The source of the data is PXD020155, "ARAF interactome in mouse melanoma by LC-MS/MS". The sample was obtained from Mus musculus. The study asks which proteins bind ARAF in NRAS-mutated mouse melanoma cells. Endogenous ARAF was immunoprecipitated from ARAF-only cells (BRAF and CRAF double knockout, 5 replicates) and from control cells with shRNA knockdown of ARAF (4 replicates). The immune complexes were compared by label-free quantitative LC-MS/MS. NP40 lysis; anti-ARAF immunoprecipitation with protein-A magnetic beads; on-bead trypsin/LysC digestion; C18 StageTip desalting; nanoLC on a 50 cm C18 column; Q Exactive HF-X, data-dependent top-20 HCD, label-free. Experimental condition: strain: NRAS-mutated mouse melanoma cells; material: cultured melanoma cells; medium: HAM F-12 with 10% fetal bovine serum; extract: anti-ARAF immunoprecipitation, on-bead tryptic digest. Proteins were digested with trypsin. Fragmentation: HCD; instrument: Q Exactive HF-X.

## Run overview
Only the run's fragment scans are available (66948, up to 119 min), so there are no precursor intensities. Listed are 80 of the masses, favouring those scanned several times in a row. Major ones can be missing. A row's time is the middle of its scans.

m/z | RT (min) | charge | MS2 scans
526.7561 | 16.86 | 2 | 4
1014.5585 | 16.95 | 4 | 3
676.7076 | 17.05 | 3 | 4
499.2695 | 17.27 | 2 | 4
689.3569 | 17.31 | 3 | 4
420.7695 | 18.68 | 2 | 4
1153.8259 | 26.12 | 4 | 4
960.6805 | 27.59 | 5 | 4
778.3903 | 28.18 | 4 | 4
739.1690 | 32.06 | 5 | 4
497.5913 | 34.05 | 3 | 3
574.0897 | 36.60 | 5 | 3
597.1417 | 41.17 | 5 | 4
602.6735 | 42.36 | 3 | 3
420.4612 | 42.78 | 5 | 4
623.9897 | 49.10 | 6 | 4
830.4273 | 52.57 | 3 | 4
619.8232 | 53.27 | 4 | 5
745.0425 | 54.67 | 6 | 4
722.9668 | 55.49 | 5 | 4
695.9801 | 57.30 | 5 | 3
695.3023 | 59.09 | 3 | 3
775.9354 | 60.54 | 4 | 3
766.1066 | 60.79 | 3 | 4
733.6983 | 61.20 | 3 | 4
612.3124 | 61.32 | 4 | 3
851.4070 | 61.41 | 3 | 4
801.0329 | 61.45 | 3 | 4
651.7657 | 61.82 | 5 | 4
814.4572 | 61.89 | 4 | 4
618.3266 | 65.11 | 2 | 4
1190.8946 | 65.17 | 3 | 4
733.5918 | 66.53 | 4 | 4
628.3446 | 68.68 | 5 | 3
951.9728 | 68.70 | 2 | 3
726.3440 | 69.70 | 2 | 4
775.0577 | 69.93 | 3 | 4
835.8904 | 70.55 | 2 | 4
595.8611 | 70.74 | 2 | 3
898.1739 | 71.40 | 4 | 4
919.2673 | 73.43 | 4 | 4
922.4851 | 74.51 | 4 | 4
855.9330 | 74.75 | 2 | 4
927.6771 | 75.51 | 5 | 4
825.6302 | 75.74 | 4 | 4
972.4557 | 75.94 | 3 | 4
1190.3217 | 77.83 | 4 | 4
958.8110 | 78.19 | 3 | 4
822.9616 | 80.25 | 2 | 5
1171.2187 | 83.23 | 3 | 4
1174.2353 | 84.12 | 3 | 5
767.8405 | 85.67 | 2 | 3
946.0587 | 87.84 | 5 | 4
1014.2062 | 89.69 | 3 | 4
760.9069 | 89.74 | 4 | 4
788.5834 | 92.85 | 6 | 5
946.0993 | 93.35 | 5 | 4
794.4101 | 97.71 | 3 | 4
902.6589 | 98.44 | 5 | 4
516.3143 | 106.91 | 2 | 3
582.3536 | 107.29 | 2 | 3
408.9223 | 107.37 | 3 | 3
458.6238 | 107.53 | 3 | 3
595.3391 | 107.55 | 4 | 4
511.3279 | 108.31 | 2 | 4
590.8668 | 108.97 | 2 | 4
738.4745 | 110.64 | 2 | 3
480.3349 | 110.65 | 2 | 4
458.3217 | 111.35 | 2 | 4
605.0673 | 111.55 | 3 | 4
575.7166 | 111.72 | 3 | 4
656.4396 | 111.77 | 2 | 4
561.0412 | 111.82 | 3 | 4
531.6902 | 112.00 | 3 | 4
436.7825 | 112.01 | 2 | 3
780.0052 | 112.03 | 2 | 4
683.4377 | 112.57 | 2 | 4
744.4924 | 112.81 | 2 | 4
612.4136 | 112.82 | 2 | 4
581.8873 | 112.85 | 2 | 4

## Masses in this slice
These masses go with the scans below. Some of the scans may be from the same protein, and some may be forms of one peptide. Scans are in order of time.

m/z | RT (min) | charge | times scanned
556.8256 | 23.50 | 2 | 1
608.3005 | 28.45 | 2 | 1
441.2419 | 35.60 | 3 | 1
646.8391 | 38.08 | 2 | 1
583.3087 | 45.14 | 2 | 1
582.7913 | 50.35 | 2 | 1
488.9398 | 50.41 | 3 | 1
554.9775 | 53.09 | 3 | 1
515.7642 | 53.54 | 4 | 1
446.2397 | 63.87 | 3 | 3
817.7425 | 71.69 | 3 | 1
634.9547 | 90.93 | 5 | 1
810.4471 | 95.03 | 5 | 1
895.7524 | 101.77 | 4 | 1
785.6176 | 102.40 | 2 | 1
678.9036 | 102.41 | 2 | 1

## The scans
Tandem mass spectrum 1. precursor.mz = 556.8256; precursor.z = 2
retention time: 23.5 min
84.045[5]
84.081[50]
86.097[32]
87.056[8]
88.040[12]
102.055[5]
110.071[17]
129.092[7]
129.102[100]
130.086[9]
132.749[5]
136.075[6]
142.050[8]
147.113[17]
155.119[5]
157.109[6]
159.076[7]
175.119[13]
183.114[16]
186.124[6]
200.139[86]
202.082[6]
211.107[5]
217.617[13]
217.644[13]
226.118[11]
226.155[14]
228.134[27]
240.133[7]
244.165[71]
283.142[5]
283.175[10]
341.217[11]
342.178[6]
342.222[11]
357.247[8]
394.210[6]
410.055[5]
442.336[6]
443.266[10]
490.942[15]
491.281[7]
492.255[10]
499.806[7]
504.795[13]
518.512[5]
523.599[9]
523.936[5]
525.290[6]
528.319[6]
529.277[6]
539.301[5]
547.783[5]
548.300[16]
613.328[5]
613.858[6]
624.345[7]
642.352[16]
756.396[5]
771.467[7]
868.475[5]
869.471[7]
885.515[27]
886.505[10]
Candidate: NLNSAQKLPK [99%]
Source protein: Elongin-A (Eloa, Q8CB77)
Annotated peaks:
147.113 → y(1)
244.165 → y(2)
357.247 → y(3)
771.467 → y(7)
885.515 → y(8)
443.266 → y(8)^2
499.806 → y(9)^2
228.134 → b(2)
342.178 → b(3)
756.396 → b(7)
869.471 → b(8)
129.102 → y(1)-H2O
130.086 → y(1)-NH3
226.155 → y(2)-H2O
868.475 → y(8)-NH3
491.281 → y(9)-NH3^2
211.107 → b(2)-NH3
87.056 → a(1)
200.139 → a(2)
84.045 → imm Q-NH3
84.081 → imm K-NH3
86.097 → imm L/I

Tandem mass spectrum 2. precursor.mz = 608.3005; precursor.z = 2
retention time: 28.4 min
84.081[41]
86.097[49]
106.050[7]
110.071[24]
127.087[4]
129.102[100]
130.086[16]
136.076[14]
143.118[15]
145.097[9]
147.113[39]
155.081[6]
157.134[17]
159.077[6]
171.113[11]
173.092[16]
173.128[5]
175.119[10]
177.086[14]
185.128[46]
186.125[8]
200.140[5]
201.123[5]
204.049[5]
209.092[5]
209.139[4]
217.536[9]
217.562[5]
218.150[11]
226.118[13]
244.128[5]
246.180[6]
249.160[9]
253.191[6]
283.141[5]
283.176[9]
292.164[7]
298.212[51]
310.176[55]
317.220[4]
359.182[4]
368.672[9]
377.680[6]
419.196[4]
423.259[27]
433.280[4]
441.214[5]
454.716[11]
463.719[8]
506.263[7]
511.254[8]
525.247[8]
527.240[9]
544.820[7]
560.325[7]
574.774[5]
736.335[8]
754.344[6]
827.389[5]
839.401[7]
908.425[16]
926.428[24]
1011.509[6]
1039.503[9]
Candidate: not identified

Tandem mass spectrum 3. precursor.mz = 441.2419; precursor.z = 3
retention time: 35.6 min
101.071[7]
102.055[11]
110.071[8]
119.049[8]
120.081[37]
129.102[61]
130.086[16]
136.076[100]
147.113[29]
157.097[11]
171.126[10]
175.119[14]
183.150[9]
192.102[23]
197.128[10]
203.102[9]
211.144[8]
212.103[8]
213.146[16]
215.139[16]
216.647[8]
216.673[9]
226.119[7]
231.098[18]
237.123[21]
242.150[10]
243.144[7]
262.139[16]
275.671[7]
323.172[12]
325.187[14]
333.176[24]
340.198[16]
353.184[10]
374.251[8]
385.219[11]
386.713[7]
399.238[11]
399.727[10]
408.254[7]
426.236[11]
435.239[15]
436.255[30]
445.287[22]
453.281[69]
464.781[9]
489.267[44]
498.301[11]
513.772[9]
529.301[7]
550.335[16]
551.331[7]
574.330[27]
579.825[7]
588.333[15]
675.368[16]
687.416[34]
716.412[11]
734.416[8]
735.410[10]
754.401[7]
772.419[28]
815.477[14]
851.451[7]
Candidate: YTELQLEAAKR [99%]
Source protein: RNA-binding protein 26 (Rbm26, Q6NZN0)
Annotated peaks:
175.119 → y(1)
374.251 → y(3)
445.287 → y(4)
574.330 → y(5)
687.416 → y(6)
815.477 → y(7)
464.781 → y(8)^2
529.301 → y(9)^2
579.825 → y(10)^2
399.238 → y(7)-H2O^2
399.727 → y(7)-NH3^2
237.123 → a(2)
435.239 → p-H2O^3
101.071 → imm Q
102.055 → imm E
136.076 → imm Y
Looks chimeric with: KNPLPPSVGVADK (3+), giving y(1) 147.113, b(2) 243.144, y(2) 262.139, y(3) 333.176, b(3) 340.198, b(4) 453.281, y(5) 489.267, b(5) 550.335, y(6) 588.333, y(7) 675.368, b(7) 734.416, y(8) 772.419

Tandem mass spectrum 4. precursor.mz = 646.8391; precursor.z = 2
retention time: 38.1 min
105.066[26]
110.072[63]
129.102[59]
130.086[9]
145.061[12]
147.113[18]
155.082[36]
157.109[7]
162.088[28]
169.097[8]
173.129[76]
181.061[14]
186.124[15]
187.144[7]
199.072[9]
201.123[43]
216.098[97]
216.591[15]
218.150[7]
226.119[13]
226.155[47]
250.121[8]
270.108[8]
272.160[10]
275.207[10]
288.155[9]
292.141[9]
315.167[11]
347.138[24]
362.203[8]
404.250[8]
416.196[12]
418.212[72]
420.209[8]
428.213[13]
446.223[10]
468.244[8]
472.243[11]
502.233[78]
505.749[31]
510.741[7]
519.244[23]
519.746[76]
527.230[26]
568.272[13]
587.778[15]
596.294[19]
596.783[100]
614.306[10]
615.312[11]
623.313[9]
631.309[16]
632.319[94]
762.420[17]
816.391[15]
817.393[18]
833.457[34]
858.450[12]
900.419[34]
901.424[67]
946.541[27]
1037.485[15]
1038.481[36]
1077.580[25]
Candidate: SQMLAMNIEKK [99%]
Source protein: Eukaryotic translation initiation factor 3 subunit E (Eif3e, P60229)
Annotated peaks:
147.113 → y(1)
275.207 → y(2)
404.250 → y(3)
762.420 → y(6)
833.457 → y(7)
946.541 → y(8)
1077.580 → y(9)
216.098 → b(2)
347.138 → b(3)
129.102 → y(1)-H2O
130.086 → y(1)-NH3
199.072 → b(2)-NH3

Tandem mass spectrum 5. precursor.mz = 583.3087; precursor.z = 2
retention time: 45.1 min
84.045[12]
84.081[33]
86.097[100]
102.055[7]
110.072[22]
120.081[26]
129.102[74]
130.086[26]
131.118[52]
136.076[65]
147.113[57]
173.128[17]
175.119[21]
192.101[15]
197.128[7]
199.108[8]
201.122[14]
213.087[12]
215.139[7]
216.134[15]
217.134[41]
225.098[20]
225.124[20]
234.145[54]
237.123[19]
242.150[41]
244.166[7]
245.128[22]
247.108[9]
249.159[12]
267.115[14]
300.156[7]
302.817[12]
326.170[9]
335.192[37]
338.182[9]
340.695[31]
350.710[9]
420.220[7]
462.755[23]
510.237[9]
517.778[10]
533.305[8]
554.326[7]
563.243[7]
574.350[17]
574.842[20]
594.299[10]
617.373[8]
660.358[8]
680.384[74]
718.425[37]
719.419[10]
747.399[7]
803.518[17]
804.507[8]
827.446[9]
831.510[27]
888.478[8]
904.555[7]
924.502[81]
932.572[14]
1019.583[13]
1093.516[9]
Candidate: YTELQLEAAK [60%]
Source protein: RNA-binding protein 26 (Rbm26, Q6NZN0), if the peptide is right
Annotated peaks:
147.113 → y(1)
129.102 → y(1)-H2O
130.086 → y(1)-NH3
201.122 → y(2)-NH3
247.108 → b(2)-H2O
237.123 → a(2)
84.045 → imm E-H2O
84.081 → imm K-NH3
86.097 → imm L/I
102.055 → imm E
136.076 → imm Y

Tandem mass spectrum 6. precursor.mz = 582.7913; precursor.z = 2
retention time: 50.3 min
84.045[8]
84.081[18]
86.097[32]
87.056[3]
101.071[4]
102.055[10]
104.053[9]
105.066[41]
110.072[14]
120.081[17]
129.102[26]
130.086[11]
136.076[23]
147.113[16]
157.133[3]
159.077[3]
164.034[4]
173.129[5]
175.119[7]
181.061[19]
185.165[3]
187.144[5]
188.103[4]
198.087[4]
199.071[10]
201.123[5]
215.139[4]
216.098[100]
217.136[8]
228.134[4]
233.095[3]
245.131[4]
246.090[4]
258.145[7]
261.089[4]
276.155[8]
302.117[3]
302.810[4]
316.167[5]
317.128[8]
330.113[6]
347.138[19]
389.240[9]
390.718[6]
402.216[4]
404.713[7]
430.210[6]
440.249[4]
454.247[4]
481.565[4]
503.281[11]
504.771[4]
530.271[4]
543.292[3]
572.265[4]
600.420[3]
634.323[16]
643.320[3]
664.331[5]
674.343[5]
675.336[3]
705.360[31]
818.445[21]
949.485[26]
Relative to scan 4, the neutral mass is about 128.10 Da lighter. Shared peaks include that scan's b(2), b(3) and y(1). Shifted by that mass: that scan's y(3) to 276.155 (y(2) here), y(6) to 634.323 (y(5) here), y(7) to 705.360 (y(6) here), y(8) to 818.445 (y(7) here), y(9) to 949.485 (y(8) here).
Candidate: SQMLAMNIEK [99%]
Source protein: Eukaryotic translation initiation factor 3 subunit E (Eif3e, P60229)
Annotated peaks:
147.113 → y(1)
276.155 → y(2)
389.240 → y(3)
503.281 → y(4)
634.323 → y(5)
705.360 → y(6)
818.445 → y(7)
949.485 → y(8)
216.098 → b(2)
347.138 → b(3)
129.102 → y(1)-H2O
130.086 → y(1)-NH3
258.145 → y(2)-H2O
530.271 → y(9)-H2O^2
198.087 → b(2)-H2O
199.071 → b(2)-NH3
330.113 → b(3)-NH3
188.103 → a(2)
217.136 → ML-CO internal
228.134 → NI internal
245.131 → ML internal
246.090 → MN internal
316.167 → MLA internal
317.128 → AMN internal
430.210 → LAMN internal
84.045 → imm E-H2O
84.081 → imm K-NH3
86.097 → imm L/I
87.056 → imm N
101.071 → imm Q
102.055 → imm E
104.053 → imm M

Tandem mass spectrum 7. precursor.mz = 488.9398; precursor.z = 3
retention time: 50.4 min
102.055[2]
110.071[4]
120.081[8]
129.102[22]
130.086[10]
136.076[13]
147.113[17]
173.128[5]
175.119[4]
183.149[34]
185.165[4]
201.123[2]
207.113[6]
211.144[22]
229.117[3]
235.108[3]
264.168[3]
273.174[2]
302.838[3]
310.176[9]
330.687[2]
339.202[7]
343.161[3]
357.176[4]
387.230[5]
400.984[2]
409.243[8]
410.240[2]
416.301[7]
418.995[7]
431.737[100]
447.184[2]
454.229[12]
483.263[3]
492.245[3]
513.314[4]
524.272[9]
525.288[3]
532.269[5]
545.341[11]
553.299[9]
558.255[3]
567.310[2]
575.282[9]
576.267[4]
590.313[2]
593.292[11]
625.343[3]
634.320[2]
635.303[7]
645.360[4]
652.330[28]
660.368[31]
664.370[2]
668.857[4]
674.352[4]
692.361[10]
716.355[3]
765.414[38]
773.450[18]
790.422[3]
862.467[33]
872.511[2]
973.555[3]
Candidate: KSFETVLDEIRK [99%]
Source protein: Proline and serine-rich protein 1 (Proser1, Q5PRE5)
Annotated peaks:
147.113 → y(1)
416.301 → y(3)
545.341 → y(4)
273.174 → y(4)^2
660.368 → y(5)
330.687 → y(5)^2
773.450 → y(6)
387.230 → y(6)^2
872.511 → y(7)
625.343 → y(10)^2
668.857 → y(11)^2
492.245 → b(4)
593.292 → b(5)
692.361 → b(6)
129.102 → y(1)-H2O
130.086 → y(1)-NH3
264.168 → y(4)-H2O^2
575.282 → b(5)-H2O
576.267 → b(5)-NH3
674.352 → b(6)-H2O
664.370 → a(6)
483.263 → p-NH3^3
102.055 → imm E
120.081 → imm F

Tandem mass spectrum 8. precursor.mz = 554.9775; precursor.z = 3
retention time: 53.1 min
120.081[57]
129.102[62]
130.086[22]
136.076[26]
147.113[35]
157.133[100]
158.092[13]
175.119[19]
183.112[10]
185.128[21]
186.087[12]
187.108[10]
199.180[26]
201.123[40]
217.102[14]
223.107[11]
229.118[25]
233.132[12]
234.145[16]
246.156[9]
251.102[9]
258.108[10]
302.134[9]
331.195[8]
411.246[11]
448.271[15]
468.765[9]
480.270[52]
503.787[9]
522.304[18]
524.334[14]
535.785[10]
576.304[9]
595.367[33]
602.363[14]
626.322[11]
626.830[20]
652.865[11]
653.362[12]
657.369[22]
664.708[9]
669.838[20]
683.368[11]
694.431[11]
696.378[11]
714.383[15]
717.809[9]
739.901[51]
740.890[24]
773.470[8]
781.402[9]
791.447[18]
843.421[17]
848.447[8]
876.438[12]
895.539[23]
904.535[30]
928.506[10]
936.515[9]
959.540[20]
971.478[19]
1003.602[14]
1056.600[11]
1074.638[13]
Candidate: AISSTEAVLNNRFIK [99%]
Source protein: RNA-binding protein 26 (Rbm26, Q6NZN0)
Annotated peaks:
147.113 → y(1)
791.447 → y(6)
904.535 → y(7)
1003.602 → y(8)
1074.638 → y(9)
652.865 → y(11)^2
696.378 → y(12)^2
739.901 → y(13)^2
185.128 → b(2)
129.102 → y(1)-H2O
130.086 → y(1)-NH3
157.133 → a(2)
302.134 → TEA internal
120.081 → imm F
653.362 → y(11)^2+i

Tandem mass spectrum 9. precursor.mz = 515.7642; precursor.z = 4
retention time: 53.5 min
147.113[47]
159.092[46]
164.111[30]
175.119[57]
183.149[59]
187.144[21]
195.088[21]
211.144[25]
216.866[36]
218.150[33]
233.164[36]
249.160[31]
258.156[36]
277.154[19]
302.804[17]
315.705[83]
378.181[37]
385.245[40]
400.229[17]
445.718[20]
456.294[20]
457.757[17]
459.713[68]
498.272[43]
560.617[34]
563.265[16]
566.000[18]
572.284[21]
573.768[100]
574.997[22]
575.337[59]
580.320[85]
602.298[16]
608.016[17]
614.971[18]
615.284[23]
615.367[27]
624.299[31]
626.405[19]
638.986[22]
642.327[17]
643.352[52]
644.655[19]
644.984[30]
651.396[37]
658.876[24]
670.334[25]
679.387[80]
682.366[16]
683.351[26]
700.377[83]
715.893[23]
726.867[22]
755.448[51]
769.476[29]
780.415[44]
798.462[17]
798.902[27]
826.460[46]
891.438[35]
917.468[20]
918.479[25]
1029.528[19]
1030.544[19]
Candidate: HGFRQEYLDTLYRYAK [99%]
Source protein: Eukaryotic translation initiation factor 3 subunit E (Eif3e, P60229)
Annotated peaks:
147.113 → y(1)
218.150 → y(2)
700.377 → y(5)
457.757 → y(7)^2
1029.528 → y(8)
195.088 → b(2)
378.181 → b(6)^2
459.713 → b(7)^2
573.768 → b(9)^2
624.299 → b(10)^2
560.617 → b(13)^3
614.971 → b(14)^3
683.351 → y(5)-NH3
615.284 → b(10)-H2O^2

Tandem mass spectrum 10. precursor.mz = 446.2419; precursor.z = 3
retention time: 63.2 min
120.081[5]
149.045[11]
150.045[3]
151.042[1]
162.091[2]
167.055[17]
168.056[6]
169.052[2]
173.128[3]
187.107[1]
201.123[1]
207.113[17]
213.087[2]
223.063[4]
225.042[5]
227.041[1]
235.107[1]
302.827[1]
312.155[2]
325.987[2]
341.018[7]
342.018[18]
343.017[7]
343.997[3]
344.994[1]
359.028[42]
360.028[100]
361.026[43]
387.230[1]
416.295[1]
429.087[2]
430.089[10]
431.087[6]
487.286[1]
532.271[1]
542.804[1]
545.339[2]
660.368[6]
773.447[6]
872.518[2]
Against scan 7, this peptide measures about 128.09 Da lighter. Recurring here: that scan's y(3), y(4), y(5), y(6), y(6)^2 and y(7).
Candidate: SFETVLDEIRK [90%]
Source protein: Proline and serine-rich protein 1 (Proser1, Q5PRE5)
Annotated peaks:
416.295 → y(3)
545.339 → y(4)
660.368 → y(5)
773.447 → y(6)
387.230 → y(6)^2
872.518 → y(7)
487.286 → y(8)^2
235.107 → b(2)
542.804 → y(9)-H2O^2
207.113 → a(2)
120.081 → imm F

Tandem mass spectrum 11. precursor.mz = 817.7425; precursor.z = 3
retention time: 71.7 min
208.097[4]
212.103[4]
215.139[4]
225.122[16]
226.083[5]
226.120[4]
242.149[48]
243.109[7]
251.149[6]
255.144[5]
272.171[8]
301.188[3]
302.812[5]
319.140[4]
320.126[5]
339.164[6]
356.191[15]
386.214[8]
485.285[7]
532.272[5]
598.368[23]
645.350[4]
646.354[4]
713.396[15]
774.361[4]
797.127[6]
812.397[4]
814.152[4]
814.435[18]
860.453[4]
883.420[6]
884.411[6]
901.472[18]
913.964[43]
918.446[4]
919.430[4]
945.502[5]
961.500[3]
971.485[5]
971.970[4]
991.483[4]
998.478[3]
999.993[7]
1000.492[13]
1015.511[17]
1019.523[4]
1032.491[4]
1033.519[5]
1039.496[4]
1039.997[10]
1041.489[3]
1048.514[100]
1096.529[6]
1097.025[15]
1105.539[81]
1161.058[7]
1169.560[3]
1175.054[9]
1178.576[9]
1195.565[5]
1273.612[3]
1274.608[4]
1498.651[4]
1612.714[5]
Candidate: LQNPGDMRFTLYNSTDLVNPR [99%]
Source protein: DNA-directed RNA polymerase I subunit RPA49 (Polr1e, Q8K202)
Annotated peaks:
272.171 → y(2)
386.214 → y(3)
485.285 → y(4)
598.368 → y(5)
713.396 → y(6)
814.435 → y(7)
901.472 → y(8)
1015.511 → y(9)
1178.576 → y(10)
913.964 → y(15)^2
971.485 → y(16)^2
999.993 → y(17)^2
1048.514 → y(18)^2
1105.539 → y(19)^2
1169.560 → y(20)^2
242.149 → b(2)
356.191 → b(3)
1273.612 → b(11)
1033.519 → b(18)^2
255.144 → y(2)-NH3
998.478 → y(9)-NH3
991.483 → y(17)-NH3^2
1039.496 → y(18)-H2O^2
1039.997 → y(18)-NH3^2
1096.529 → y(19)-H2O^2
1097.025 → y(19)-NH3^2
1161.058 → y(20)-NH3^2
225.122 → b(2)-NH3
339.164 → b(3)-NH3
1041.489 → b(9)-H2O
212.103 → NP internal
215.139 → TL internal
243.109 → QN internal
1000.492 → y(17)^2+i
1274.608 → b(11)+i

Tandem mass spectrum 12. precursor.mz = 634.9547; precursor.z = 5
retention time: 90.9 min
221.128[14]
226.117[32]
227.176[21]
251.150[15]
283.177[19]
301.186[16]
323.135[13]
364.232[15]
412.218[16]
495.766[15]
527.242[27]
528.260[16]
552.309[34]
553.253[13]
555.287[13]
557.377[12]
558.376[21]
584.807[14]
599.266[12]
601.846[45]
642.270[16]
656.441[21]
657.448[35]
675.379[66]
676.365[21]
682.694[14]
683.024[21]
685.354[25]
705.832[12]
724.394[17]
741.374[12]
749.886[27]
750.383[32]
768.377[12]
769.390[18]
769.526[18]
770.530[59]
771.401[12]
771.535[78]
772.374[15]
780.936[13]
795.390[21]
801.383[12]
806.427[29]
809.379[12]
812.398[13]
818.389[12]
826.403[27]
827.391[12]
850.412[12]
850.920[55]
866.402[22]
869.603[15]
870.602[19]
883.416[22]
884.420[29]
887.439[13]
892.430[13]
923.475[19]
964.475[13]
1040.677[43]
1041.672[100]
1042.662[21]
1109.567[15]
Candidate: IAHFLDRHLVFPLLEFLSVKEIYNEK [90%]
Source protein: Eukaryotic translation initiation factor 3 subunit E (Eif3e, P60229)
Annotated peaks:
553.253 → y(4)
795.390 → y(6)
923.475 → y(7)
1109.567 → y(9)
555.287 → y(9)^2
685.354 → y(11)^2
749.886 → y(12)^2
806.427 → y(13)^2
495.766 → b(8)^2
552.309 → b(9)^2
601.846 → b(10)^2
675.379 → b(11)^2
676.365 → y(11)-H2O^2
741.374 → y(12)-NH3^2
750.383 → y(12)^2+i

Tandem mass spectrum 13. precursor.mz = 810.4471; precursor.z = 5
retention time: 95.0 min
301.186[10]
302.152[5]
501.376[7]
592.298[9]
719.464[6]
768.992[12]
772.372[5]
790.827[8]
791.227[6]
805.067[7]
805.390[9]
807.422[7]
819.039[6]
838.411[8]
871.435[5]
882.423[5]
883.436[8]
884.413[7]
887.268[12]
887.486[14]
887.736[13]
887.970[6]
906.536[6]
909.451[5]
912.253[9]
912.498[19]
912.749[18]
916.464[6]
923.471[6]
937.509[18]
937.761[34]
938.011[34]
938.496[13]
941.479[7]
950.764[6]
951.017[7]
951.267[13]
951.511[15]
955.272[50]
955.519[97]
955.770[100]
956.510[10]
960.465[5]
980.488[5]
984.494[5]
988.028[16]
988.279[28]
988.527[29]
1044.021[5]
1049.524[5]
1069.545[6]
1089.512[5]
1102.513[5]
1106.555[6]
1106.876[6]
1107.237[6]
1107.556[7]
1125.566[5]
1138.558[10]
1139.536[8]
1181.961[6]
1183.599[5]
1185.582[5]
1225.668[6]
Candidate: unknown

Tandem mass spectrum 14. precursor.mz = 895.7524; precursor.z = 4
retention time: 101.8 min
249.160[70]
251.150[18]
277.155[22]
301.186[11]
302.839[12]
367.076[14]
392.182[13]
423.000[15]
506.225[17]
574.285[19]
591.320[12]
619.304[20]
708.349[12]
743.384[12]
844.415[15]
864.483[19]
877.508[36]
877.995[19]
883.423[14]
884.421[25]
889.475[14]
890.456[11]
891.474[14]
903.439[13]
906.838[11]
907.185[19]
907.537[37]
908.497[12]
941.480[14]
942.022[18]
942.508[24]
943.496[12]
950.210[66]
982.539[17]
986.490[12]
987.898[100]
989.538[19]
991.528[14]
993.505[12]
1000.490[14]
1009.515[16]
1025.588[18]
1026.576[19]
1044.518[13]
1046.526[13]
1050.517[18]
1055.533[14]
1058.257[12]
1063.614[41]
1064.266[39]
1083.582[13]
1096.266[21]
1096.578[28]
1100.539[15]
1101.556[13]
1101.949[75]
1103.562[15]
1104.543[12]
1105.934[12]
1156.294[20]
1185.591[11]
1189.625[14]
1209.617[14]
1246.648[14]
Candidate: LYDNLLEQNLIRVIEPFSRVQIEHISSLIK [90%]
Source protein: 26S proteasome non-ATPase regulatory subunit 11 (Psmd11, Q8BG32)
Annotated peaks:
877.508 → y(15)^2
942.022 → y(16)^2
907.185 → y(23)^3
950.210 → y(24)^3
987.898 → y(25)^3
1025.588 → y(26)^3
1063.614 → y(27)^3
1101.949 → y(28)^3
1156.294 → y(29)^3
277.155 → b(2)
392.182 → b(3)
506.225 → b(4)
619.304 → b(5)
844.415 → b(7)-NH3
249.160 → a(2)
251.150 → HI internal

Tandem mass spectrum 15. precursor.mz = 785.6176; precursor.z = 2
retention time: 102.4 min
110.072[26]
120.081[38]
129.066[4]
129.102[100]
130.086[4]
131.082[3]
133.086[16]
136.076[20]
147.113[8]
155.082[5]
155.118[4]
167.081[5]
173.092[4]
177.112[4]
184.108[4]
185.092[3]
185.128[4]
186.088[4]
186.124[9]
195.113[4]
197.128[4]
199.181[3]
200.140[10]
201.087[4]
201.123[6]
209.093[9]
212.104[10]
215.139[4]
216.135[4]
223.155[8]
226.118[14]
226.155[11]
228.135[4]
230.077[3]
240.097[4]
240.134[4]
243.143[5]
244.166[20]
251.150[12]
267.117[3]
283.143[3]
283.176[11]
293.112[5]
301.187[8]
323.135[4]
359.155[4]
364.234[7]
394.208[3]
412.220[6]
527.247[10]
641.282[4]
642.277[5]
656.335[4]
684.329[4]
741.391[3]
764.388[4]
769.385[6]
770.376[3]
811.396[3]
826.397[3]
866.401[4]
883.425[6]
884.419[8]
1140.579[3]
Candidate: unassigned

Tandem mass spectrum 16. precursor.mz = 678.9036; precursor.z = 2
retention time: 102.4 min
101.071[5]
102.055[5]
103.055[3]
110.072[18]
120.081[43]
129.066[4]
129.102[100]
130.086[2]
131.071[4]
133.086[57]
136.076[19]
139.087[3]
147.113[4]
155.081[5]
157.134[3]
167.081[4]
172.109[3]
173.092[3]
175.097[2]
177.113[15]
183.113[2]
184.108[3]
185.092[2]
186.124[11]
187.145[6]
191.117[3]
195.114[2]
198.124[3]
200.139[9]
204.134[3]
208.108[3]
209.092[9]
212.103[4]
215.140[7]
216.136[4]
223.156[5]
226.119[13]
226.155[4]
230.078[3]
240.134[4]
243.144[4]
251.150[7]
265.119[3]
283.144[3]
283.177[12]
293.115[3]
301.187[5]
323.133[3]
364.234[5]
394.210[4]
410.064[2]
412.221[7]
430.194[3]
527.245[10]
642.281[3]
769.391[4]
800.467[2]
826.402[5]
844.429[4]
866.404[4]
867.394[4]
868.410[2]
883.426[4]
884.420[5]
Candidate: no reliable match

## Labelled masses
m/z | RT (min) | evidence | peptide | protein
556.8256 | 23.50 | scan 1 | NLNSAQKLPK | Eloa
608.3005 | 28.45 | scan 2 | unlabelled | -
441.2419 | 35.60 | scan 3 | YTELQLEAAKR | Rbm26
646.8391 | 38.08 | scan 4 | SQMLAMNIEKK | Eif3e
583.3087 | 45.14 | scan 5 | YTELQLEAAK (uncertain) | Rbm26, if the peptide is right
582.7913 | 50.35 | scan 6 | SQMLAMNIEK | Eif3e
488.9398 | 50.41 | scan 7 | KSFETVLDEIRK | Proser1
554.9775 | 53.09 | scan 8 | AISSTEAVLNNRFIK | Rbm26
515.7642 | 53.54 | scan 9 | HGFRQEYLDTLYRYAK | Eif3e
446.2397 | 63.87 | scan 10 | SFETVLDEIRK | Proser1
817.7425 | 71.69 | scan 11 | LQNPGDMRFTLYNSTDLVNPR | Polr1e
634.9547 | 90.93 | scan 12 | IAHFLDRHLVFPLLEFLSVKEIYNEK | Eif3e
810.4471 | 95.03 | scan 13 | unlabelled | -
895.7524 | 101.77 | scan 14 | LYDNLLEQNLIRVIEPFSRVQIEHISSLIK | Psmd11
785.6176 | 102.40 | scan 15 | unlabelled | -
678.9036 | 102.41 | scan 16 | unlabelled | -

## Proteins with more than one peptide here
- Scans 3 and 8: 2 peptides of RNA-binding protein 26 (Rbm26, Q6NZN0). These scans cover residues 591-605 and 843-853 of its 1012 residues. Scan 5 may belong here too.
- Scans 4, 6, 9 and 12: 4 peptides of Eukaryotic translation initiation factor 3 subunit E (Eif3e, P60229). These scans cover residues 10-35, 121-136 and 415-425 of its 445 residues.
- Scans 7 and 10: 2 peptides of Proline and serine-rich protein 1 (Proser1, Q5PRE5). These scans cover residues 4-15 of its 913 residues.